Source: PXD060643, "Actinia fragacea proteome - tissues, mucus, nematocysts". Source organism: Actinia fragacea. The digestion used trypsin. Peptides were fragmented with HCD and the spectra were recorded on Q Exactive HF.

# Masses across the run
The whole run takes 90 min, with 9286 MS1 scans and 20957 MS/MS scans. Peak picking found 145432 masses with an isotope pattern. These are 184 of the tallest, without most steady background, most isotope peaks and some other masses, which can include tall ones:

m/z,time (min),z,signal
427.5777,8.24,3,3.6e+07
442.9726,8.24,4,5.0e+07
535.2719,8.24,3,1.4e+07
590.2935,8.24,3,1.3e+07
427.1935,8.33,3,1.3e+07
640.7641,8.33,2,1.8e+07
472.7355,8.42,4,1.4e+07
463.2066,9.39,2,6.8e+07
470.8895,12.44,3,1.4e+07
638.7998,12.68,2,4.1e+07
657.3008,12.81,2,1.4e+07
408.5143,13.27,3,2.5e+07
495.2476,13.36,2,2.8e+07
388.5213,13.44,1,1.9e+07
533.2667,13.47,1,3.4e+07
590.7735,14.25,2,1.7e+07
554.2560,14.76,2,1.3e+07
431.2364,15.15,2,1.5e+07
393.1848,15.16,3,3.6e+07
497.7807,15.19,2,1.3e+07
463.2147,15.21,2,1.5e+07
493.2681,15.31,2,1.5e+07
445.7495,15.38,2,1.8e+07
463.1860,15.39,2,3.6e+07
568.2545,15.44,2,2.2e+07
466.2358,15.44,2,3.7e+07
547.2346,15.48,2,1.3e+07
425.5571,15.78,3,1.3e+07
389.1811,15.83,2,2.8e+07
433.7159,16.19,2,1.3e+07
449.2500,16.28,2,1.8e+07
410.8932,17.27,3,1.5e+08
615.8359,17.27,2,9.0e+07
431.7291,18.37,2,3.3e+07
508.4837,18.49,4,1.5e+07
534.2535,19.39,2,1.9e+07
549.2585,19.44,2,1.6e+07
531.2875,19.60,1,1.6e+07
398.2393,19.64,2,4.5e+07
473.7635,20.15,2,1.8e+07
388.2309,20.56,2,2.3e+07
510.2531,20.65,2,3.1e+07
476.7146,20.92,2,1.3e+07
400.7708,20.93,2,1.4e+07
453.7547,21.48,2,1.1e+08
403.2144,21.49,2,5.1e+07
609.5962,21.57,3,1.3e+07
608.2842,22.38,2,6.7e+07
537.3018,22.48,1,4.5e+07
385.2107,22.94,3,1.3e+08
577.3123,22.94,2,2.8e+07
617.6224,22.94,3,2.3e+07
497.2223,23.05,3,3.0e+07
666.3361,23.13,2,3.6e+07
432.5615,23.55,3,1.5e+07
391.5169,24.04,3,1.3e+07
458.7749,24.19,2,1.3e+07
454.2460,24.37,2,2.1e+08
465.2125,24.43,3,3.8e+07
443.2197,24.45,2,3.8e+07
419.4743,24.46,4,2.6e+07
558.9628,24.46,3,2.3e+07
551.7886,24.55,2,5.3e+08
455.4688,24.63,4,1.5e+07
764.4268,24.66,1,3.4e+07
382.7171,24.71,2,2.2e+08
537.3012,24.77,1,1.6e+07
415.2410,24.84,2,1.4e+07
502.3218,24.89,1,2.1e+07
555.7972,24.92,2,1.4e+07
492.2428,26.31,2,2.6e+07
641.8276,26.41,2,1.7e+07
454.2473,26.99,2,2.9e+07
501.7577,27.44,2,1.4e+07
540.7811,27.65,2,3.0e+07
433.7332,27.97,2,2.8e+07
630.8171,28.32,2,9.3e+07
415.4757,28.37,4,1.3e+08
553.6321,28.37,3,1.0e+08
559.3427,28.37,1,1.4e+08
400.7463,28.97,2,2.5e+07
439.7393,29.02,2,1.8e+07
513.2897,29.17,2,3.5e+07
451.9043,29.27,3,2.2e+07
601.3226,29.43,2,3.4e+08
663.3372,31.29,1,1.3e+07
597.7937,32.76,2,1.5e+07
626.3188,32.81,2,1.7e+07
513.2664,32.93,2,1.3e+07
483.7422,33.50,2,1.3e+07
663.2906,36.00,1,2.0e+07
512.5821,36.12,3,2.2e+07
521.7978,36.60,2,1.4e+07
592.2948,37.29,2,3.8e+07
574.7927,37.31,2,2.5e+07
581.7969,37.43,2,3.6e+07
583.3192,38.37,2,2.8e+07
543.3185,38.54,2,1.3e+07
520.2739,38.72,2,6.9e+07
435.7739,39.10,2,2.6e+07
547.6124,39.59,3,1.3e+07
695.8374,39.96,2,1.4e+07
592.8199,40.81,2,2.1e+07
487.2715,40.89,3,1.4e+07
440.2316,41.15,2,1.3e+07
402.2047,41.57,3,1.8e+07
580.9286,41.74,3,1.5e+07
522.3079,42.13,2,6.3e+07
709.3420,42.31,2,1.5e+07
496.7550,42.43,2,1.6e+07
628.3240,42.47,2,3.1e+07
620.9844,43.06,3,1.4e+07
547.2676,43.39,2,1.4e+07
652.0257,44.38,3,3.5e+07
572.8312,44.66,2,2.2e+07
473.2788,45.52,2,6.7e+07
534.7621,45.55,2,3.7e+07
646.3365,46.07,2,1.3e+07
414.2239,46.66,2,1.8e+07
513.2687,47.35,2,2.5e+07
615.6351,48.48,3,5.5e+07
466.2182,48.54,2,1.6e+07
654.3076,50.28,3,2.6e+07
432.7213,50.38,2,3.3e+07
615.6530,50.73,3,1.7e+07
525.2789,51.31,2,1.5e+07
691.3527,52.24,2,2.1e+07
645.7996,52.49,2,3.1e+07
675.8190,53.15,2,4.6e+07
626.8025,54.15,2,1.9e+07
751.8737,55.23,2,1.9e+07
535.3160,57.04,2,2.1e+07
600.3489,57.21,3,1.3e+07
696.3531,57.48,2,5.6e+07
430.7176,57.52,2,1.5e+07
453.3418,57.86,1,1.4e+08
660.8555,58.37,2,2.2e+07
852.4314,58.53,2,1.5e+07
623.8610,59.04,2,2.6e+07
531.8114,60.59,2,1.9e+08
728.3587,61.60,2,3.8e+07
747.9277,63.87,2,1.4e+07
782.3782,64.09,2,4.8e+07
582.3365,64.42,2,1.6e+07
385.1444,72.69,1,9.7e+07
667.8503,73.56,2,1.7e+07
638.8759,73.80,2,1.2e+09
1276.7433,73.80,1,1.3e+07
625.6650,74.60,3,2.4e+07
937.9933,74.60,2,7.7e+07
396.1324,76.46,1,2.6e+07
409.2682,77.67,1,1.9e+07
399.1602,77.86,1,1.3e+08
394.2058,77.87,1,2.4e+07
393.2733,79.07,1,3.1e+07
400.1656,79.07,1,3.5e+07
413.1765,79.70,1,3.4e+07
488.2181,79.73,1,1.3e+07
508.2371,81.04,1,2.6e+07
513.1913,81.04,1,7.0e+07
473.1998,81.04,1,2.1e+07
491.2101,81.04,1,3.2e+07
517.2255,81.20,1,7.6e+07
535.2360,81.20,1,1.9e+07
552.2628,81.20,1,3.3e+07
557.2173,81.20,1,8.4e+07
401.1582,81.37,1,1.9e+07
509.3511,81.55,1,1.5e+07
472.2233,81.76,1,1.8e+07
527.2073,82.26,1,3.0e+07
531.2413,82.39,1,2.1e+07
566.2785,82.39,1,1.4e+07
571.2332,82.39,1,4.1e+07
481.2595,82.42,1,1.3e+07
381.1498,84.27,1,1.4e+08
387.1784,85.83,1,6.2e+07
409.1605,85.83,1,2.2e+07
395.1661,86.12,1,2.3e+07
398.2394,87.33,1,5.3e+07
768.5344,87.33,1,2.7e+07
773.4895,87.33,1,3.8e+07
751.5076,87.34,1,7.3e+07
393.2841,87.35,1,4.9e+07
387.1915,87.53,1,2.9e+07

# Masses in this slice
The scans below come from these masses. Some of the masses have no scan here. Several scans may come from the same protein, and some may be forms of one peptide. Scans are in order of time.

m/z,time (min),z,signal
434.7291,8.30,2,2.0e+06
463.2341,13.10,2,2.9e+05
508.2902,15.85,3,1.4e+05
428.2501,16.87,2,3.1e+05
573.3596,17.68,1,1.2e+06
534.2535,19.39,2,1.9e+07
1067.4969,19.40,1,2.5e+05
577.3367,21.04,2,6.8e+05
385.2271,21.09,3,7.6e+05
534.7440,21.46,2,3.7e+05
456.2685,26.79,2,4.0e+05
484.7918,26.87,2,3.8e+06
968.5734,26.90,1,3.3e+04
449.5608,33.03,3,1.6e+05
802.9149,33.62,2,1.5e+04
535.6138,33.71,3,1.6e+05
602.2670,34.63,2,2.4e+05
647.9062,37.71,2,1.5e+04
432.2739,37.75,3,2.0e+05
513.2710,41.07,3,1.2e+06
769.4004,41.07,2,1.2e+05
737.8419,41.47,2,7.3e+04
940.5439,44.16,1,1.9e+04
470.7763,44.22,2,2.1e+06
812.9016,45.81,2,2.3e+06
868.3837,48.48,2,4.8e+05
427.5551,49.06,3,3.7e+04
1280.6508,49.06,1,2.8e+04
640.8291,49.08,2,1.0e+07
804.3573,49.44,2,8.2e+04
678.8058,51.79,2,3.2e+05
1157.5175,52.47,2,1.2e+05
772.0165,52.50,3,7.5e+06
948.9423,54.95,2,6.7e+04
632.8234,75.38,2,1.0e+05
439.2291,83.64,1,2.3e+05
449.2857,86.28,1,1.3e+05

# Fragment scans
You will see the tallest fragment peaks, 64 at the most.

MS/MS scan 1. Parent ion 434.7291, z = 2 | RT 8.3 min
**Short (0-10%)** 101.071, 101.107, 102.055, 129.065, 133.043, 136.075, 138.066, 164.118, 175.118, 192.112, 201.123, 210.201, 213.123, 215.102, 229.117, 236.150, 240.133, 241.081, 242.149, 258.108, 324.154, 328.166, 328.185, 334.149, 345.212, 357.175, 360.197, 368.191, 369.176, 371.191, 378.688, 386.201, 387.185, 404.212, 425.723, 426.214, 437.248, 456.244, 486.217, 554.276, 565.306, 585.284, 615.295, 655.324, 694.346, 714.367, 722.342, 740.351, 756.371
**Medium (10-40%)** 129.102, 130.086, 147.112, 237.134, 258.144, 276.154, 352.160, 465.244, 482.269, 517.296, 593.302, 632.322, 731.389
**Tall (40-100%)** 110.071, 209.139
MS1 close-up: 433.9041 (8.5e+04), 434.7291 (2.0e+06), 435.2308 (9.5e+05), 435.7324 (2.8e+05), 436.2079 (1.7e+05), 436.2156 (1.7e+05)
Proposed sequence: HVDLQEK
Assignment confidence: 99%
Annotation:
110.071,immonium H
209.139,a2
237.134,b2
632.322,y5
129.102,y1-H2O
731.389,y6
147.112,y1
130.086,y1-NH3
258.144,y2-H2O
465.244,b4
352.160,b3
593.302,b5
517.296,y4
276.154,y2
102.055,immonium E
334.149,b3-H2O
387.185,y3-NH3
101.071,immonium Q
722.342,b6
437.248,a4
404.212,y3
258.108,int QE
357.175,int DLQ
386.201,y3-H2O
242.149,int LQ
229.117,int DL
201.123,int DL-CO
615.295,y5-NH3
486.217,int DLQE
328.185,int VDL
426.214,precursor-NH3^2
565.306,a5
694.346,a6
425.723,precursor-H2O^2
456.244,int VDLQ
215.102,int VD
371.191,int LQE
101.107,immonium K
714.367,y6-NH3

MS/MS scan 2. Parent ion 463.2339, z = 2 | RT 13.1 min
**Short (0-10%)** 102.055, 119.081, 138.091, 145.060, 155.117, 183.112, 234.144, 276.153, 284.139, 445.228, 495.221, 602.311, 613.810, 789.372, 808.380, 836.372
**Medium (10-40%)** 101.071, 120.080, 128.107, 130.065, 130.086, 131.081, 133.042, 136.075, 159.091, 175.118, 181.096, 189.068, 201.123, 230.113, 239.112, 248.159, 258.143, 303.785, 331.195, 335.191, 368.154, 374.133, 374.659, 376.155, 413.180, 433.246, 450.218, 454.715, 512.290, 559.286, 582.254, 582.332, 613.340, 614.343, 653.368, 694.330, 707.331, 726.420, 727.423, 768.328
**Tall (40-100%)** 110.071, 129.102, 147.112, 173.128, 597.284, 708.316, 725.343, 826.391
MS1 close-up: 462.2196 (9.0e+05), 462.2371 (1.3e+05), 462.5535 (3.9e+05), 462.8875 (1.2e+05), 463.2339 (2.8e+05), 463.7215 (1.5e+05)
Proposed sequence: VTQFDSTK
Assignment confidence: 99%
Annotation:
826.391,y7
129.102,y1-H2O
173.128,a2
597.284,y5
147.112,y1
725.343,y6
708.316,y6-NH3
335.191,y3
201.123,b2
130.086,y1-NH3
450.218,y4
707.331,y6-H2O
101.071,immonium Q
120.080,immonium F
248.159,y2
808.380,y7-H2O
183.112,b2-H2O

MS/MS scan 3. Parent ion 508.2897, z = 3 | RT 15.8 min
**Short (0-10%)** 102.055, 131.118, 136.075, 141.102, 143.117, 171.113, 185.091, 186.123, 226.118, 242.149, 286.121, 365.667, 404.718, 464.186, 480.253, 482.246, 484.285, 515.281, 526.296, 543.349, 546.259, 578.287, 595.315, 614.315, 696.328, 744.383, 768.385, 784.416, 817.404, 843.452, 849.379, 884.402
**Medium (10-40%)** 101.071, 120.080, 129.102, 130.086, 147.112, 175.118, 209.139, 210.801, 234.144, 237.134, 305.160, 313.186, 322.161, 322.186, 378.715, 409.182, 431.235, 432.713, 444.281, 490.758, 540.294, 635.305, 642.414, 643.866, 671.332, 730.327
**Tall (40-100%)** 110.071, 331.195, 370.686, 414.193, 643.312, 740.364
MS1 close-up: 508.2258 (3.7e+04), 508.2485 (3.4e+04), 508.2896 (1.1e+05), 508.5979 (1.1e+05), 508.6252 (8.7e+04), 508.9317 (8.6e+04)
Proposed sequence: HVTTQEK(cam)VVLPSK
Assignment confidence: 75%
Annotation:
110.071,immonium H
331.195,y3
129.102,y1-H2O
209.139,a2
237.134,b2
147.112,y1
490.758,b8^2
130.086,y1-NH3
540.294,b9^2
643.866,y11^2
444.281,y4
313.186,y3-H2O
234.144,y2
101.071,immonium Q
642.414,y6
432.713,b7-NH3^2
102.055,immonium E
696.328,b6
543.349,y5
482.246,b8-NH3^2

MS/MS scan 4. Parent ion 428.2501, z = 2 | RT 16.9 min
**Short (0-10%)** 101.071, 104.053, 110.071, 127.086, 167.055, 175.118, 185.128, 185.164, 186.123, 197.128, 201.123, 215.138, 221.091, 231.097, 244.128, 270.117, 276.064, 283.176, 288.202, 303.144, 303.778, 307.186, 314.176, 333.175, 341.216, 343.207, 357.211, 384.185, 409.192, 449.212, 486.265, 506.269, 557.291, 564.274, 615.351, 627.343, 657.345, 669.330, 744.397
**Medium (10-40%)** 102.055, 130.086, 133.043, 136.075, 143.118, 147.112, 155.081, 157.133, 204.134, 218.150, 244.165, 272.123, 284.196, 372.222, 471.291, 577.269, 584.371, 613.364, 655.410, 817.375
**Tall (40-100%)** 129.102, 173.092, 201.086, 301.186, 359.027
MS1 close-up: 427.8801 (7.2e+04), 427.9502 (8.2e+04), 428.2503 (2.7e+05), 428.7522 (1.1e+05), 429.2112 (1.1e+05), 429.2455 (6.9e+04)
Proposed sequence: AEAIVAPGK
Assignment confidence: 99%
Annotation:
301.186,y3
173.092,a2
201.086,b2
129.102,y1-H2O
372.222,y4
272.123,b3
655.410,y7
471.291,y5
102.055,immonium E
147.112,y1
155.081,int PG
157.133,int AI-CO
284.196,int AIV
584.371,y6
130.086,y1-NH3
204.134,y2
185.128,int AI
283.176,y3-H2O
186.123,y2-H2O
127.086,int PG-CO
244.128,a3

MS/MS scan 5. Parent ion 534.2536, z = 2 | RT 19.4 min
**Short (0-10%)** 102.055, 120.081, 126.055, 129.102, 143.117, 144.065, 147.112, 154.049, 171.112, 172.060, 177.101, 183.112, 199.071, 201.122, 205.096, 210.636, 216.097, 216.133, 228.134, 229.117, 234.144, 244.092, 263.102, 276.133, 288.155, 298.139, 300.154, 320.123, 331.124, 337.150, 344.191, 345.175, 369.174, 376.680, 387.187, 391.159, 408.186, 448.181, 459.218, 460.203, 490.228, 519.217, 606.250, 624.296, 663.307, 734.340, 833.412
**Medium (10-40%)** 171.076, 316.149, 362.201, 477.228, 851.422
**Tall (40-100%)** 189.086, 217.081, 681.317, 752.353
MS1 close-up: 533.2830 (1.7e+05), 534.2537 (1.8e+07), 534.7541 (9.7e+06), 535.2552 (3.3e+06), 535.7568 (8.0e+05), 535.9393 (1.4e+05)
Proposed sequence: SEVAGFDQSK
Assignment confidence: 99%
Annotation:
217.081,b2
752.353,y7
189.086,a2
681.317,y6
851.422,y8
316.149,b3
477.228,y4
362.201,y3
345.175,y3-NH3
234.144,y2
624.296,y5
143.117,int VA-CO
171.112,int VA
391.159,int FDQ
344.191,y3-H2O
320.123,int GFD
120.081,immonium F
244.092,int DQ
129.102,y1-H2O
734.340,y7-H2O
201.122,int EV-CO
205.096,int GF
298.139,b3-H2O
102.055,immonium E
448.181,int GFDQ
177.101,int GF-CO
663.307,y6-H2O
147.112,y1
276.133,int AGF
199.071,b2-H2O
387.187,b4
288.155,a3
228.134,int VAG
460.203,y4-NH3
216.097,int QS
216.133,y2-H2O
263.102,int FD
459.218,y4-H2O
229.117,int EV
331.124,int DQS
300.154,int EVA
833.412,y8-H2O
376.680,y7^2
369.174,b4-H2O

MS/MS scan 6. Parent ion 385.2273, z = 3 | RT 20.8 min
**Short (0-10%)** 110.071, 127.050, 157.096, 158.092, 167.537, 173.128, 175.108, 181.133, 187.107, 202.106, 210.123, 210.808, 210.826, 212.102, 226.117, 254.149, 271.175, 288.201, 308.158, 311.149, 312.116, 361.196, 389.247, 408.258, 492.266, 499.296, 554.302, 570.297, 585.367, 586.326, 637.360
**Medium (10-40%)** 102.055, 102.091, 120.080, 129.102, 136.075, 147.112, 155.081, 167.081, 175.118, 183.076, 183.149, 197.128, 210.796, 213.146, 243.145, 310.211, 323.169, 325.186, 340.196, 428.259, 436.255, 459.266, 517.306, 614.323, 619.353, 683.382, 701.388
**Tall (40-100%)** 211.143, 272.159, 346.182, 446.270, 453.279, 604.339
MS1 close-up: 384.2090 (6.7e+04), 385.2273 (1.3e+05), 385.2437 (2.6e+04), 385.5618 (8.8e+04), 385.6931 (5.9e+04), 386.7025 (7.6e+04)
Proposed sequence: KNPLPSAGTLR
Assignment confidence: 99%
Annotation:
272.159,int GTL
446.270,y4
453.279,b4
604.339,y6
517.306,y5
175.118,y1
683.382,y7-H2O
436.255,b4-NH3
340.196,b3
701.388,y7
323.169,b3-NH3
325.186,int NPL
243.145,b2
428.259,y4-H2O
619.353,b6-H2O
586.326,y6-H2O
288.201,y2
271.175,y2-NH3
226.117,b2-NH3
389.247,y3
637.360,b6
158.092,y1-NH3
254.149,int GTL-H2O
499.296,y5-H2O

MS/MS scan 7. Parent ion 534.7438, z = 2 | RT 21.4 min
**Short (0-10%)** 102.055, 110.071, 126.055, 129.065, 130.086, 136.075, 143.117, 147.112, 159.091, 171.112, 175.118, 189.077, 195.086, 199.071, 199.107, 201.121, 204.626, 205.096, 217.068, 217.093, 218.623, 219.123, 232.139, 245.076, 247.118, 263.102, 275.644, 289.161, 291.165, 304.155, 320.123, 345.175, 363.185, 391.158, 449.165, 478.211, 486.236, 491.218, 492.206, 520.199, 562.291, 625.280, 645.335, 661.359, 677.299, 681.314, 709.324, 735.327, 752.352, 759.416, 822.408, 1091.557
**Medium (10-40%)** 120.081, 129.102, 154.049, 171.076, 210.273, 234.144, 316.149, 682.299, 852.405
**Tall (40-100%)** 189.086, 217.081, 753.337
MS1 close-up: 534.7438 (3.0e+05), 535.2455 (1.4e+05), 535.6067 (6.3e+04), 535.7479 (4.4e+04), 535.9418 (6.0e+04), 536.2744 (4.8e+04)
Against scan 5, the neutral mass is about 0.98 Da heavier. Shared peaks include scan 5's b2, b3, y1 and y2. Shifted by that mass: that scan's y3 to 363.185, y4 to 478.211, y5 to 625.280, y6 to 682.299, y7 to 753.337.
Proposed sequence: SEVAGFDQ(deam)SK
Assignment confidence: 99%
Annotation:
217.081,b2
189.086,a2
753.337,y7
682.299,y6
852.405,y8
234.144,y2
316.149,b3
120.081,immonium F
129.102,y1-H2O
478.211,y4
143.117,int VA-CO
345.175,y3-H2O
147.112,y1
171.112,int VA
363.185,y3
320.123,int GFD
625.280,y5
391.158,int AGFD
245.076,int DQ(deam)
102.055,immonium E
130.086,y1-NH3
205.096,int GF
129.065,int AG
263.102,int FD
735.327,y7-H2O
449.165,int GFDQ(deam)
199.071,b2-H2O

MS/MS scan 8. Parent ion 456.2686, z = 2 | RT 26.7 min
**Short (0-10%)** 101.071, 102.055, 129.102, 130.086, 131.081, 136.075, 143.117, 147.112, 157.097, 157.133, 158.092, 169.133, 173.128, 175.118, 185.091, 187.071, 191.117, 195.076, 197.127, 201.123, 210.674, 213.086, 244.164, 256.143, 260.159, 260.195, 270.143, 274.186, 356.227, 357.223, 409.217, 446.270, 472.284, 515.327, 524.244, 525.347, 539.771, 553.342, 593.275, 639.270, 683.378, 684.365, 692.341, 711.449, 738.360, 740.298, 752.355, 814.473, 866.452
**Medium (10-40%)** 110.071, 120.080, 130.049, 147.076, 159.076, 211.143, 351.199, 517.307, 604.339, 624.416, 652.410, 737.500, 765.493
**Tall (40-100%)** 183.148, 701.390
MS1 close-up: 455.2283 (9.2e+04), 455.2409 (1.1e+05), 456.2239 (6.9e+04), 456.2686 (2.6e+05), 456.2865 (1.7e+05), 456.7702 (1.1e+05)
Relative to scan 6, this peptide measures about 242.14 Da lighter. Recurring here: that scan's y1, y4, y5, y6 and y7. Shifted by that mass: that scan's b4 to 211.143 (b2 here).
Proposed sequence: PLPSAGTLR
Assignment confidence: 99%
Annotation:
701.390,y7
183.148,a2
351.199,y7^2
604.339,y6
211.143,b2
517.307,y5
159.076,int SA
175.118,y1
185.091,int PS
131.081,int SA-CO
157.097,int PS-CO
446.270,y4
683.378,y7-H2O
684.365,y7-NH3
814.473,y8
158.092,y1-NH3

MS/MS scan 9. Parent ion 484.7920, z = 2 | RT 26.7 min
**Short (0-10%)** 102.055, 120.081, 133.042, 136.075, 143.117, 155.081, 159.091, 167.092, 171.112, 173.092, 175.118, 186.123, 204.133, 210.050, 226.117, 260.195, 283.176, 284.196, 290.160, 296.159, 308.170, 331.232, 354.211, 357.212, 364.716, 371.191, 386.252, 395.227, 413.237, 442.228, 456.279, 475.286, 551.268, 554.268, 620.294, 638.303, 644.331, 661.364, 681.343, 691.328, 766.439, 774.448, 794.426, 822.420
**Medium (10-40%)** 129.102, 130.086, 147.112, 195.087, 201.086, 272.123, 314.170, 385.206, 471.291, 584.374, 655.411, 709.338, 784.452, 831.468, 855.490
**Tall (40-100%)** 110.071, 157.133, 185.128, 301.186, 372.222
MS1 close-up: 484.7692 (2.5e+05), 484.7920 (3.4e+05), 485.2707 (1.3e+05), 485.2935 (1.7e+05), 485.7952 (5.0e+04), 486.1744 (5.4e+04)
Compared with scan 4, the neutral mass is about 113.08 Da heavier. The peaks in common include scan 4's y1, y2, y3, y4, y5, y6 and y7. Shifted by that mass: that scan's b2 to 314.170 (b3 here), b3 to 385.206 (b4 here).
Proposed sequence: IAEAIVAPGK
Assignment confidence: 99%
Annotation:
301.186,y3
185.128,b2
157.133,a2
372.222,y4
147.112,y1
129.102,y1-H2O
784.452,y8
855.490,y9
471.291,y5
130.086,y1-NH3
655.411,y7
385.206,b4
314.170,b3
201.086,int AE
272.123,int AEA
584.374,y6
204.133,y2
173.092,int AE-CO
102.055,immonium E
284.196,int AIV
283.176,y3-H2O
171.112,int VA
413.237,int EAIV
357.212,a4
155.081,int PG
143.117,int VA-CO
354.211,y4-H2O
296.159,b3-H2O
766.439,y8-H2O
186.123,y2-H2O
226.117,int APG
Likely co-fragmented peptide: HGLWGSALK, 2+, precursor 484.77. Ions: b2 195.087, y2 260.195, b3 308.170, y3 331.232, y5 475.286, b5 551.268, b6 638.303, y6 661.364, b7 709.338, y7 774.448, b8 822.420, y8 831.468

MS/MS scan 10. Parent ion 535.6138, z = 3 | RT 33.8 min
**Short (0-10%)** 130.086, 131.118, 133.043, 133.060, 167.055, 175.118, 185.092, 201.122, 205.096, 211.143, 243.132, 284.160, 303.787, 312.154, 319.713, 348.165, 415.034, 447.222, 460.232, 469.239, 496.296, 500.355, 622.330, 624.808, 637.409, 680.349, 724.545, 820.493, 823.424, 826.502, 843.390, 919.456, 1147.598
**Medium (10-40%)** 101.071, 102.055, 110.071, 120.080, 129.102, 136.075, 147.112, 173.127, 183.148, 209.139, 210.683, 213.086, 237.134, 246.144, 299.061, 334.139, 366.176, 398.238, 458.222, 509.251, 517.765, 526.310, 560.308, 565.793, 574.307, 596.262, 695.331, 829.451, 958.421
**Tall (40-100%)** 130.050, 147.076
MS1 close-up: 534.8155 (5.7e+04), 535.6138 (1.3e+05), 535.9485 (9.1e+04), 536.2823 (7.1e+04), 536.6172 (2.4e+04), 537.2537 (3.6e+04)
Proposed sequence: HVETEVKNPLPDVQ
Assignment confidence: 99%
Annotation:
147.076,y1
130.050,y1-NH3
237.134,b2
110.071,immonium H
209.139,a2
213.086,int PD
695.331,b6
246.144,y2
183.148,int PL-CO
596.262,b5
458.222,y4
574.307,b10^2
101.071,immonium Q
565.793,b10-NH3^2
102.055,immonium E
509.251,b9-NH3^2
366.176,b3
517.765,b9^2
680.349,b12^2
211.143,int PL
919.456,b8-H2O
823.424,b7
312.154,int PDV
460.232,b8-H2O^2
469.239,b8^2
1147.598,b10
185.092,int PD-CO

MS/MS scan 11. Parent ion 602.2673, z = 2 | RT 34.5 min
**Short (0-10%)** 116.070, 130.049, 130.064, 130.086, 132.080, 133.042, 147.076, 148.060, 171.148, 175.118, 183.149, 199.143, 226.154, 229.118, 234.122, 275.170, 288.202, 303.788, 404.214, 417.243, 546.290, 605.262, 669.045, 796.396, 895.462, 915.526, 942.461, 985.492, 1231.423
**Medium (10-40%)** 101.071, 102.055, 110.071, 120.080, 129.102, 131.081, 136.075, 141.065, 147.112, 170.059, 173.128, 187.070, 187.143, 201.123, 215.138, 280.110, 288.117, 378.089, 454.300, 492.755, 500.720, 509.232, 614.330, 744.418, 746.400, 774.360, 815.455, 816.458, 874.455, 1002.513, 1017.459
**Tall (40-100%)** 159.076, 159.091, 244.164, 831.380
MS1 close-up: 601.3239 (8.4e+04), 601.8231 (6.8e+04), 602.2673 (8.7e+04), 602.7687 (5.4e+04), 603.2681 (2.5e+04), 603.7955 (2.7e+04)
Proposed sequence: GEWGC(cam)C(cam)PLPK
Assignment confidence: 99%
Annotation:
159.091,immonium W
831.380,y7
244.164,y2
159.076,a2
1017.459,y8
500.720,y8-NH3^2
129.102,y1-H2O
454.300,y4
187.070,b2
774.360,y6
147.112,y1
102.055,immonium E
614.330,y5
378.089,int GC(cam)C(cam)
509.232,y8^2
226.154,y2-H2O
130.086,y1-NH3
133.042,immonium C(cam)

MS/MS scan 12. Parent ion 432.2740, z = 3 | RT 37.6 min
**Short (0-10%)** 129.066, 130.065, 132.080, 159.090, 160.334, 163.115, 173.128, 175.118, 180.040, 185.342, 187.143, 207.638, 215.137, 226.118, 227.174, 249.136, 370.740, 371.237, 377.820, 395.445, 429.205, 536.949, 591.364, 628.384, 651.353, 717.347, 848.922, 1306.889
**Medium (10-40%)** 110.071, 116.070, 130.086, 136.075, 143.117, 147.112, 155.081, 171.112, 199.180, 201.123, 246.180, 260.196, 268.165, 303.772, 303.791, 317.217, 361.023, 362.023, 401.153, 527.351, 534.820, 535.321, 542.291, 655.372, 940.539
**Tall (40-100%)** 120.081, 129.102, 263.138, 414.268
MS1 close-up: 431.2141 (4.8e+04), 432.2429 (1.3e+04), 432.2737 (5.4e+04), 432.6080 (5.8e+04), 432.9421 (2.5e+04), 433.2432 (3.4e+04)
Proposed sequence: IIKDQGIIPGIK
Assignment confidence: 99%
Annotation:
414.268,y4
129.102,y1-H2O
199.180,a2
147.112,y1
655.372,b6
317.217,y3
940.539,y9
527.351,y5
268.165,int IPG
260.196,y2
130.086,y1-NH3
534.820,y10^2
227.174,b2
591.364,y11^2
207.638,y4^2
429.205,int KDQG

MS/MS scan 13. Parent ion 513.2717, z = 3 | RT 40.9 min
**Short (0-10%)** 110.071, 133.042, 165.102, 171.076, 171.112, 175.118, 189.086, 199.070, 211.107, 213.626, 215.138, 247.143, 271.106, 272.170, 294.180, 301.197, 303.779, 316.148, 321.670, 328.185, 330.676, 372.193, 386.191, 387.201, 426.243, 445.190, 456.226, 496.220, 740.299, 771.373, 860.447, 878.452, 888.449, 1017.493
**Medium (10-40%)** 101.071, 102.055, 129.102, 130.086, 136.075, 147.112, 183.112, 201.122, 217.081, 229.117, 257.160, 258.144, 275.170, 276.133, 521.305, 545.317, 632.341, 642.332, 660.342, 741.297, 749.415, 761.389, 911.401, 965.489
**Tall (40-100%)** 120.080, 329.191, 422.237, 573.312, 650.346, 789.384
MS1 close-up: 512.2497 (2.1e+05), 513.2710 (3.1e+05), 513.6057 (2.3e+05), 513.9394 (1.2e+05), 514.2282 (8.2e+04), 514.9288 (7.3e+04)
Proposed sequence: RTAPFSEVEVFQK
Assignment confidence: 99%
Annotation:
329.191,b3
789.384,b7
573.312,b5
120.080,immonium F
650.346,y5
422.237,y3
102.055,immonium E
642.332,b6-H2O
749.415,y6
545.317,a5
521.305,y4
147.112,y1
761.389,a7
129.102,y1-H2O
258.144,y2-NH3
229.117,int EV
275.170,y2
632.341,y5-H2O
660.342,b6
201.122,int EV-CO
276.133,int FQ
217.081,int SE
257.160,y2-H2O
101.071,immonium Q
965.489,y8
130.086,y1-NH3
771.373,b7-H2O
213.626,b4^2
199.070,int SE-H2O
1017.493,b9
189.086,int SE-CO
321.670,b6-H2O^2
878.452,y7
386.191,b7-H2O^2
860.447,y7-H2O
888.449,b8
426.243,b4
328.185,int VEV
301.197,a3
445.190,int SEVE
165.102,b3^2
211.107,int EV-H2O
330.676,b6^2
247.143,int VF
316.148,int SEV

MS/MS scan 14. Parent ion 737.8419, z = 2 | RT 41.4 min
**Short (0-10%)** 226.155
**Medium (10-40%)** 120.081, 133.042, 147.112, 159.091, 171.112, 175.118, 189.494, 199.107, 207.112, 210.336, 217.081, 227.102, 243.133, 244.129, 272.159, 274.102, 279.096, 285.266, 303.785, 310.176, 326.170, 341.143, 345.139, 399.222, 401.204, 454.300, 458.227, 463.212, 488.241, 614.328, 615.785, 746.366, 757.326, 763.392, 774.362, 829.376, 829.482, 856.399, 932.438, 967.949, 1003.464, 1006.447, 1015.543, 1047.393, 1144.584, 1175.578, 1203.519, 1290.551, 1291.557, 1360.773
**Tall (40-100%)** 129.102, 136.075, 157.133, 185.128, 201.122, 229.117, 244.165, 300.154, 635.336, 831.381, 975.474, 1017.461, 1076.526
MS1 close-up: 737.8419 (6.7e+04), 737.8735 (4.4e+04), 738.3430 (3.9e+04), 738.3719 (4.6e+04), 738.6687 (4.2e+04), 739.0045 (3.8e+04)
Against scan 11, the neutral mass is about 271.15 Da heavier. Recurring here: that scan's y1, y2, y4, y5, y6, y7 and y8. Moved by the same mass: that scan's b2 to 458.227 (b5 here).
Proposed sequence: LASGEWGC(cam)C(cam)PLPK
Assignment confidence: 99%
Annotation:
831.381,y7
1017.461,y8
244.165,y2
185.128,b2
157.133,a2
129.102,y1-H2O
1291.557,y11 isotope
1290.551,y11
454.300,y4
1203.519,y10
147.112,y1
345.139,int ASGE
614.328,y5
774.362,y6
274.102,int SGE
159.091,immonium W
272.159,b3
757.326,y6-NH3
458.227,b5
133.042,immonium C(cam)
226.155,y2-H2O

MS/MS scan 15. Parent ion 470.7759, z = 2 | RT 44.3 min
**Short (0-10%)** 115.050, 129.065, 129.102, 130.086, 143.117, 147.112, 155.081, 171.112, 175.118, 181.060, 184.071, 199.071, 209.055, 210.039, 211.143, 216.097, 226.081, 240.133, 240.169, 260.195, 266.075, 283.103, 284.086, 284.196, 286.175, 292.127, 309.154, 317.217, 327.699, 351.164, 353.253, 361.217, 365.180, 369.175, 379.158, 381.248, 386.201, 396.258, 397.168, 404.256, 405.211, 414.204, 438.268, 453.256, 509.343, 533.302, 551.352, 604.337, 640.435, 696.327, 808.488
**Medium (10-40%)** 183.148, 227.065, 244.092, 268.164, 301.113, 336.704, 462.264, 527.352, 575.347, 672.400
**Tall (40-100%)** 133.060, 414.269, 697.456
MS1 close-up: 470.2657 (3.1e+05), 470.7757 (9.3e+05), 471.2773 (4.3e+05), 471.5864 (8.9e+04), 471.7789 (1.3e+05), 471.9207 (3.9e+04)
Compared with scan 12, the neutral mass is about 354.26 Da lighter. The peaks in common include scan 12's y1, y2, y3, y4 and y5. Moved by the same mass: that scan's b6 to 301.113 (b3 here).
Proposed sequence: DQGIIPGIK
Assignment confidence: 99%
Annotation:
414.269,y4
697.456,y7
462.264,precursor-NH3^2
527.352,y5
244.092,b2
301.113,b3
227.065,b2-NH3
183.148,int IP-CO
268.164,int IPG
155.081,int PG
147.112,y1
226.081,b2-H2O
211.143,int IP
284.086,b3-NH3
317.217,y3
808.488,y8-NH3
260.195,y2
129.102,y1-H2O
130.086,y1-NH3
640.435,y6
216.097,a2
381.248,int GIIP
284.196,int GII
396.258,y4-H2O
283.103,b3-H2O
397.168,b4-NH3
143.117,int GI-CO
171.112,int GI

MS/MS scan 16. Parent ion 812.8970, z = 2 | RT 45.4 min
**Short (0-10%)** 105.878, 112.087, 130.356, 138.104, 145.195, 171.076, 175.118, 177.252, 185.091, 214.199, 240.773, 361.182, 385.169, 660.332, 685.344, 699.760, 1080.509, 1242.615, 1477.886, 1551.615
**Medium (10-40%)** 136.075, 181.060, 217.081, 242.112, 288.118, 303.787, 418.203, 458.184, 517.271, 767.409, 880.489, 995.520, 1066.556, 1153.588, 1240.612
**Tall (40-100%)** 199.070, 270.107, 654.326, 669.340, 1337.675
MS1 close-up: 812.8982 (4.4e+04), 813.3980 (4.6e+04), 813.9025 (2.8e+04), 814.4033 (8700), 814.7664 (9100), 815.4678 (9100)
Proposed sequence: (ac)-SSAPSSADLLHVGGER
Assignment confidence: 99%
Annotation:
1337.675,y13
669.340,y13^2
654.326,y6
270.107,b3-H2O
199.070,b2-H2O
418.203,y4
767.409,y7
217.081,b2
995.520,y9
288.118,b3
517.271,y5
458.184,int PSSAD
1240.612,y12
1153.588,y11
1066.556,y10
880.489,y8
175.118,y1
385.169,b4
185.091,int PS
660.332,y13-H2O^2
361.182,y3
112.087,immonium R-NH3

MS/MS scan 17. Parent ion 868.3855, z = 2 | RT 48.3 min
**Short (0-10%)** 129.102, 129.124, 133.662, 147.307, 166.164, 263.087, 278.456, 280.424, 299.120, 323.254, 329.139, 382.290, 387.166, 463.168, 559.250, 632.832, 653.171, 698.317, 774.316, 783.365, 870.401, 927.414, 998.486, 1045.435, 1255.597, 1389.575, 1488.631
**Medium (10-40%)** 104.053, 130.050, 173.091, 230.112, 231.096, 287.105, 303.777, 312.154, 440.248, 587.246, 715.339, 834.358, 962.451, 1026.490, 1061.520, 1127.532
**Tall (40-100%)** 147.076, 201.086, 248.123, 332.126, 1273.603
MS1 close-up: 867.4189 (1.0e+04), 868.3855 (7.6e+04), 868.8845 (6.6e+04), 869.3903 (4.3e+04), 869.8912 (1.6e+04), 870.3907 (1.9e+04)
Proposed sequence: AEMMPDVKPDMSGVTQ
Assignment confidence: 99%
Annotation:
248.123,y2
332.126,b3
201.086,b2
1273.603,y12
147.076,y1
104.053,immonium M
834.358,y8
130.050,y1-NH3
312.154,int PDV
962.451,y9
587.246,int PDMSGV
1061.520,y10
230.112,y2-H2O
440.248,int PDVK
231.096,y2-NH3
173.091,a2
1389.575,b13
1255.597,y12-H2O
463.168,b4
1488.631,b14
774.316,b7
263.087,int MM

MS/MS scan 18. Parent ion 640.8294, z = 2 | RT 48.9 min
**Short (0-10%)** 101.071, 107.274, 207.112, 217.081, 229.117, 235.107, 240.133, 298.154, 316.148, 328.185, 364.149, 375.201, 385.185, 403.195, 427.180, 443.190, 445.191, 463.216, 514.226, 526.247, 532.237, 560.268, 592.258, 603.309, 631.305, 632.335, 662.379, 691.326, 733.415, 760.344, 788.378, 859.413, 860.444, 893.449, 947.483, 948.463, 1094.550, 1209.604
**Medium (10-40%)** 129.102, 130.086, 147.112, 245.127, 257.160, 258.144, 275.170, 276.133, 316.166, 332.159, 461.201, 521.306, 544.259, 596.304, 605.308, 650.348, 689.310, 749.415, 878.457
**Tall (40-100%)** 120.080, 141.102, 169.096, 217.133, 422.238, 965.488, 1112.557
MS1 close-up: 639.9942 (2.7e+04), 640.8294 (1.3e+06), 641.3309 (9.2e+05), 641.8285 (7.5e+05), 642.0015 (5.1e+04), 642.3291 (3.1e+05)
Relative to scan 13, this peptide measures about 257.15 Da lighter. Recurring here: that scan's y1, y2, y3, y4, y5, y6, y7 and y8. Shifted by that mass: that scan's b4 to 169.096 (b2 here), b5 to 316.166 (b3 here), b6 to 403.195 (b4 here), b7 to 532.237 (b5 here), b8 to 631.305 (b6 here).
Proposed sequence: APFSEVEVFQK
Assignment confidence: 99%
Annotation:
965.488,y8
141.102,a2
169.096,b2
1112.557,y9
120.080,immonium F
217.133,int PF-CO
422.238,y3
605.308,y10^2
749.415,y6
245.127,int PF
650.348,y5
878.457,y7
521.306,y4
275.170,y2
147.112,y1
258.144,y2-NH3
129.102,y1-H2O
332.159,int PFS
276.133,int FQ
316.166,b3
461.201,int PFSE
130.086,y1-NH3
257.160,y2-H2O
596.304,y10-H2O^2
689.310,int PFSEVE
445.191,int SEVE
403.195,b4
760.344,b7
560.268,int PFSEV
229.117,int EV
101.071,immonium Q
207.112,int FS-CO
532.237,b5
235.107,int FS
375.201,a4
1094.550,y9-H2O
364.149,int FSE
631.305,b6
217.081,int SE
632.335,y5-H2O
860.444,y7-H2O
859.413,b8
948.463,y8-NH3
947.483,y8-H2O
463.216,int FSEV
328.185,int VEV
298.154,b3-H2O
385.185,b4-H2O
316.148,int SEV
514.226,b5-H2O
1209.604,y10
603.309,a6

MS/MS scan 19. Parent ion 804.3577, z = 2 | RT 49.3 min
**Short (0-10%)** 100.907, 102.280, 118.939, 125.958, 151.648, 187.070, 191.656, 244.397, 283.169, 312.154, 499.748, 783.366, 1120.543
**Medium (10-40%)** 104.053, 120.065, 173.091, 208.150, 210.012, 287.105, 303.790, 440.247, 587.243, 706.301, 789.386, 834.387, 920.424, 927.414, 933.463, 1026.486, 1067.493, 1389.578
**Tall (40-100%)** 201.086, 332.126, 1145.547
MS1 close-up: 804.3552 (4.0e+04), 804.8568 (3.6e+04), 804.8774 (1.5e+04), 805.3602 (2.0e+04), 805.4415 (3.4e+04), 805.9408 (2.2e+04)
Relative to scan 17, this peptide measures about 128.06 Da lighter. Recurring here: that scan's b2, b3 and b13. Shifted by that mass: that scan's y2 to 120.065 (y1 here), y8 to 706.301 (y7 here), y10 to 933.463 (y9 here), y12 to 1145.547 (y11 here).
Proposed sequence: AEMMPDVKPDMSGVT
Assignment confidence: 99%
Annotation:
332.126,b3
201.086,b2
1145.547,y11
104.053,immonium M
706.301,y7
933.463,y9
1389.578,b13
173.091,a2
120.065,y1
587.243,int PDMSGV
440.247,int PDVK
312.154,int PDV

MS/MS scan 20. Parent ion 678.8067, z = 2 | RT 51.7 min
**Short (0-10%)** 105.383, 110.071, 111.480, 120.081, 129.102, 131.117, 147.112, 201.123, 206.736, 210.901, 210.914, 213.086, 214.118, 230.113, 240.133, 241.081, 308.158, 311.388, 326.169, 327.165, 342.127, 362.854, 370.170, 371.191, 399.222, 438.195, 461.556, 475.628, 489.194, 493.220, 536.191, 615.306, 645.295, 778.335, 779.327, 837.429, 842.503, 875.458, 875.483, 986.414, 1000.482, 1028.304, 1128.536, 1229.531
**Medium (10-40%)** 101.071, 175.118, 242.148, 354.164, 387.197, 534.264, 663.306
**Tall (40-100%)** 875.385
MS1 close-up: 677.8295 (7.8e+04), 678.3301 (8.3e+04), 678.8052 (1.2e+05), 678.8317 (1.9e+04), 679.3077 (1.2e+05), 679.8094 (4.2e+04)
Proposed sequence: (pyro)-QELQPDEFPDR
Assignment confidence: 99%
Annotation:
875.385,y7
663.306,y5
354.164,b3
101.071,immonium Q
534.264,y4
387.197,y3
175.118,y1
242.148,int LQ
778.335,y6
438.195,y7^2
342.127,int PDE
371.191,int ELQ
213.086,a2
326.169,a3
493.220,y8-H2O^2
370.170,y3-NH3
986.414,y8-NH3
120.081,immonium F
241.081,b2
489.194,int PDEF
645.295,y5-H2O

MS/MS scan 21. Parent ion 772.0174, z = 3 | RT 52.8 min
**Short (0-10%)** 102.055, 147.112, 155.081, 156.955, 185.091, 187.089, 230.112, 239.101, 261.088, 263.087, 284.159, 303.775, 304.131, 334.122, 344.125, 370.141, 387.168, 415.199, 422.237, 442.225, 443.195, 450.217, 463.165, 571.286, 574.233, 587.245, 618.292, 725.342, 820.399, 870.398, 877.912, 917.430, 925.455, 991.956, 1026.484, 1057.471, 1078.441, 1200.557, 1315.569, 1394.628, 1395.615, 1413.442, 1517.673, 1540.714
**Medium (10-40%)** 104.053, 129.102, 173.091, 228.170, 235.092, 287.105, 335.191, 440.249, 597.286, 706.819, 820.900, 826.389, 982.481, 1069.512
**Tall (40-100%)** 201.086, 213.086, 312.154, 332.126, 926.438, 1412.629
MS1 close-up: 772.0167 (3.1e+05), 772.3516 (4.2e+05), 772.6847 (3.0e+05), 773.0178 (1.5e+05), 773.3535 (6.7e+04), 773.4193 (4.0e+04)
Against scan 17, the neutral mass is about 578.27 Da heavier. Shared peaks include that scan's b2, b3 and b4. Shifted by that mass: scan 17's y1 to 725.342 (y6 here), y2 to 826.389 (y7 here), y8 to 1412.629 (y13 here), y9 to 1540.714 (y14 here).
Proposed sequence: AEMMPDVKPDMSGVTQFDSTK
Assignment confidence: 99%
Annotation:
201.086,b2
1412.629,y13
332.126,b3
926.438,y17^2
213.086,int PD
312.154,int PDV
104.053,immonium M
129.102,y1-H2O
173.091,a2
826.389,y7
440.249,int PDVK
228.170,int VK
335.191,y3
597.286,y5
235.092,int MM-CO
982.481,y9
820.900,y15^2 isotope
706.819,y13^2
1069.512,y10
820.399,y15^2
991.956,y18^2
1200.557,y11
725.342,y6
450.217,y4
443.195,b8-NH3^2
147.112,y1
102.055,immonium E
344.125,int MPD
1057.471,y19^2
185.091,int PD-CO
263.087,int MM
917.430,y17-H2O^2
304.131,a3
1315.569,y12
230.112,int TQ
1395.615,y13-NH3
1394.628,y13-H2O
463.165,b4
1540.714,y14
925.455,y8
261.088,int EM
877.912,y16^2
587.245,int PDMSGV

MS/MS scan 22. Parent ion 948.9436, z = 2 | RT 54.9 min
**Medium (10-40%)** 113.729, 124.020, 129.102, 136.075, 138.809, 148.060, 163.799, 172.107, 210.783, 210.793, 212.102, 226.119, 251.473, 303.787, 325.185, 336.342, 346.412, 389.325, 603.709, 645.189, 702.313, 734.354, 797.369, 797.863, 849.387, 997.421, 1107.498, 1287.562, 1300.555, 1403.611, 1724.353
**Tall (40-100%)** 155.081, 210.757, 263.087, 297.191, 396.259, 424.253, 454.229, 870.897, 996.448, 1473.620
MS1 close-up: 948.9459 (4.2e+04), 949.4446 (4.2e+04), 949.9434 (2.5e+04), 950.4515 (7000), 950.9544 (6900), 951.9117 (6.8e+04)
Proposed sequence: VGPGLGEYQFDKETLDE
Assignment confidence: 99%
Annotation:
396.259,a5
870.897,y15^2
424.253,b5
263.087,y2
1473.620,y12
454.229,int PGLGE
996.448,y8
1287.562,y10
212.102,int GPG
734.354,y6
849.387,y7
148.060,y1
129.102,a2
325.185,int GPGL
136.075,immonium Y

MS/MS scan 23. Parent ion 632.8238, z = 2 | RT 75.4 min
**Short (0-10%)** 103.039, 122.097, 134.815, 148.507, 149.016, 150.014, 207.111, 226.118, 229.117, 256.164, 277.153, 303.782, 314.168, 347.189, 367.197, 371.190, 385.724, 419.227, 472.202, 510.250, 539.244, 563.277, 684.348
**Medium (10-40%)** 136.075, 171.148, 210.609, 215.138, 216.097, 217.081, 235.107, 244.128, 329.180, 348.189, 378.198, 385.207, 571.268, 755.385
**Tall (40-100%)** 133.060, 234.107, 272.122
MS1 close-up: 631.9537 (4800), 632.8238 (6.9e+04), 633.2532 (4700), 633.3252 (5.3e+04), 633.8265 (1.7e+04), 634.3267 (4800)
Proposed sequence: GDVVEALAYLTN
Assignment confidence: 99%
Annotation:
133.060,y1
234.107,y2
272.122,b3
217.081,y2-NH3
235.107,int AY
348.189,int LAY
136.075,immonium Y
244.128,a3
215.138,int LT
571.268,b6
329.180,y3-H2O
755.385,b8
216.097,y2-H2O
385.207,int EALA
378.198,int YLT
207.111,int AY-CO
684.348,b7
347.189,y3
371.190,b4
419.227,int ALAY
277.153,int YL
510.250,y4
229.117,int VE
563.277,y5-H2O
256.164,int ALA
314.168,int DVV

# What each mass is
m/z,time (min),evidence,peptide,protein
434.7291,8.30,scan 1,HVDLQEK,Microtubule-associated protein futsch-like (A0A6P8ICI1)
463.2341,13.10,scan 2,VTQFDSTK,Microtubule-associated protein futsch-like (A0A6P8ICI1)
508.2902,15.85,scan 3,HVTTQEK(cam)VVLPSK (uncertain),"Microtubule-associated protein futsch-like (A0A6P8ICI1), if the peptide is right"
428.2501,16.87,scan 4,AEAIVAPGK,Fructose-bisphosphate aldolase (A0A6P8H7K2)
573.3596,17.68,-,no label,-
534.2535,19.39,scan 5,SEVAGFDQSK,Microtubule-associated protein futsch-like (A0A6P8ICI1)
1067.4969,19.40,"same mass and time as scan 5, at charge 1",SEVAGFDQSK,Microtubule-associated protein futsch-like (A0A6P8ICI1)
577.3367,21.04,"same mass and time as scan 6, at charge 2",KNPLPSAGTLR,Microtubule-associated protein futsch-like (A0A6P8ICI1)
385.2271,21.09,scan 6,KNPLPSAGTLR,Microtubule-associated protein futsch-like (A0A6P8ICI1)
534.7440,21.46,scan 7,SEVAGFDQ(deam)SK,Microtubule-associated protein futsch-like (A0A6P8ICI1)
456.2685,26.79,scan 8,PLPSAGTLR,Microtubule-associated protein futsch-like (A0A6P8ICI1)
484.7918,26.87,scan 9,IAEAIVAPGK,Fructose-bisphosphate aldolase (A0A6P8H7K2)
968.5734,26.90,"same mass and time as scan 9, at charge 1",IAEAIVAPGK,Fructose-bisphosphate aldolase (A0A6P8H7K2)
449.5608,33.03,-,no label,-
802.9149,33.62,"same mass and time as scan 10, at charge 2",HVETEVKNPLPDVQ,Microtubule-associated protein futsch-like (A0A6P8ICI1)
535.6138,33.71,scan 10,HVETEVKNPLPDVQ,Microtubule-associated protein futsch-like (A0A6P8ICI1)
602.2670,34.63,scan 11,GEWGC(cam)C(cam)PLPK,Progranulin-like (A0A6P8IC93)
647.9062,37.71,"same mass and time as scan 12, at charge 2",IIKDQGIIPGIK,Fructose-bisphosphate aldolase (A0A6P8H7K2)
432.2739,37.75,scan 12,IIKDQGIIPGIK,Fructose-bisphosphate aldolase (A0A6P8H7K2)
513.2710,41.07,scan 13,RTAPFSEVEVFQK,Microtubule-associated protein futsch-like (A0A6P8ICI1)
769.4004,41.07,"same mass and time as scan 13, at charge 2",RTAPFSEVEVFQK,Microtubule-associated protein futsch-like (A0A6P8ICI1)
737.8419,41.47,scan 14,LASGEWGC(cam)C(cam)PLPK,Progranulin-like (A0A6P8IC93)
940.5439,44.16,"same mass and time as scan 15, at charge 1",DQGIIPGIK,Fructose-bisphosphate aldolase (A0A6P8H7K2)
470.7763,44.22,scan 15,DQGIIPGIK,Fructose-bisphosphate aldolase (A0A6P8H7K2)
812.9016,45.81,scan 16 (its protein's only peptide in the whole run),(ac)-SSAPSSADLLHVGGER,T-complex protein 1 subunit alpha (A0A6P8H3E5) (rests on one peptide)
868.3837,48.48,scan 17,AEMMPDVKPDMSGVTQ,Microtubule-associated protein futsch-like (A0A6P8ICI1)
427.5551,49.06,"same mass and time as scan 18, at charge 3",APFSEVEVFQK,Microtubule-associated protein futsch-like (A0A6P8ICI1)
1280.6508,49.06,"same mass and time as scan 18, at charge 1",APFSEVEVFQK,Microtubule-associated protein futsch-like (A0A6P8ICI1)
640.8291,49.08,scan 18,APFSEVEVFQK,Microtubule-associated protein futsch-like (A0A6P8ICI1)
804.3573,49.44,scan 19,AEMMPDVKPDMSGVT,Microtubule-associated protein futsch-like (A0A6P8ICI1)
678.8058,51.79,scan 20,(pyro)-QELQPDEFPDR,Microtubule-associated protein futsch-like (A0A6P8ICI1)
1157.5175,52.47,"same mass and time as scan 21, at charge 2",AEMMPDVKPDMSGVTQFDSTK,Microtubule-associated protein futsch-like (A0A6P8ICI1)
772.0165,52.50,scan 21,AEMMPDVKPDMSGVTQFDSTK,Microtubule-associated protein futsch-like (A0A6P8ICI1)
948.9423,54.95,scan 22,VGPGLGEYQFDKETLDE,Ferritin (A0A6P8I236)
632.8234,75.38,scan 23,GDVVEALAYLTN,Huntingtin-interacting protein K-like (A0A6P8HVY0)
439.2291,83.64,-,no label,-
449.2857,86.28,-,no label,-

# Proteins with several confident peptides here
- Scans 1, 2, 5, 6, 7, 8, 10, 13, 17, 18, 19, 20 and 21: 12 peptides of Microtubule-associated protein futsch-like (LOC116298974, A0A6P8ICI1, Actinia tenebrosa). These scans cover residues 38-48, 61-67, 81-93, 98-111, 115-135, 202-211 and 256-266 of its 348 residues. Scan 3 may belong here too.
- Scans 4, 9, 12 and 15: 4 peptides of Fructose-bisphosphate aldolase (LOC116288771, A0A6P8H7K2, Actinia tenebrosa). These scans cover residues 16-25 and 94-105 of its 359 residues.
- Scans 11 and 14: 2 peptides of Progranulin-like (LOC116298313, A0A6P8IC93, Actinia tenebrosa). These scans cover residues 141-153 of its 437 residues.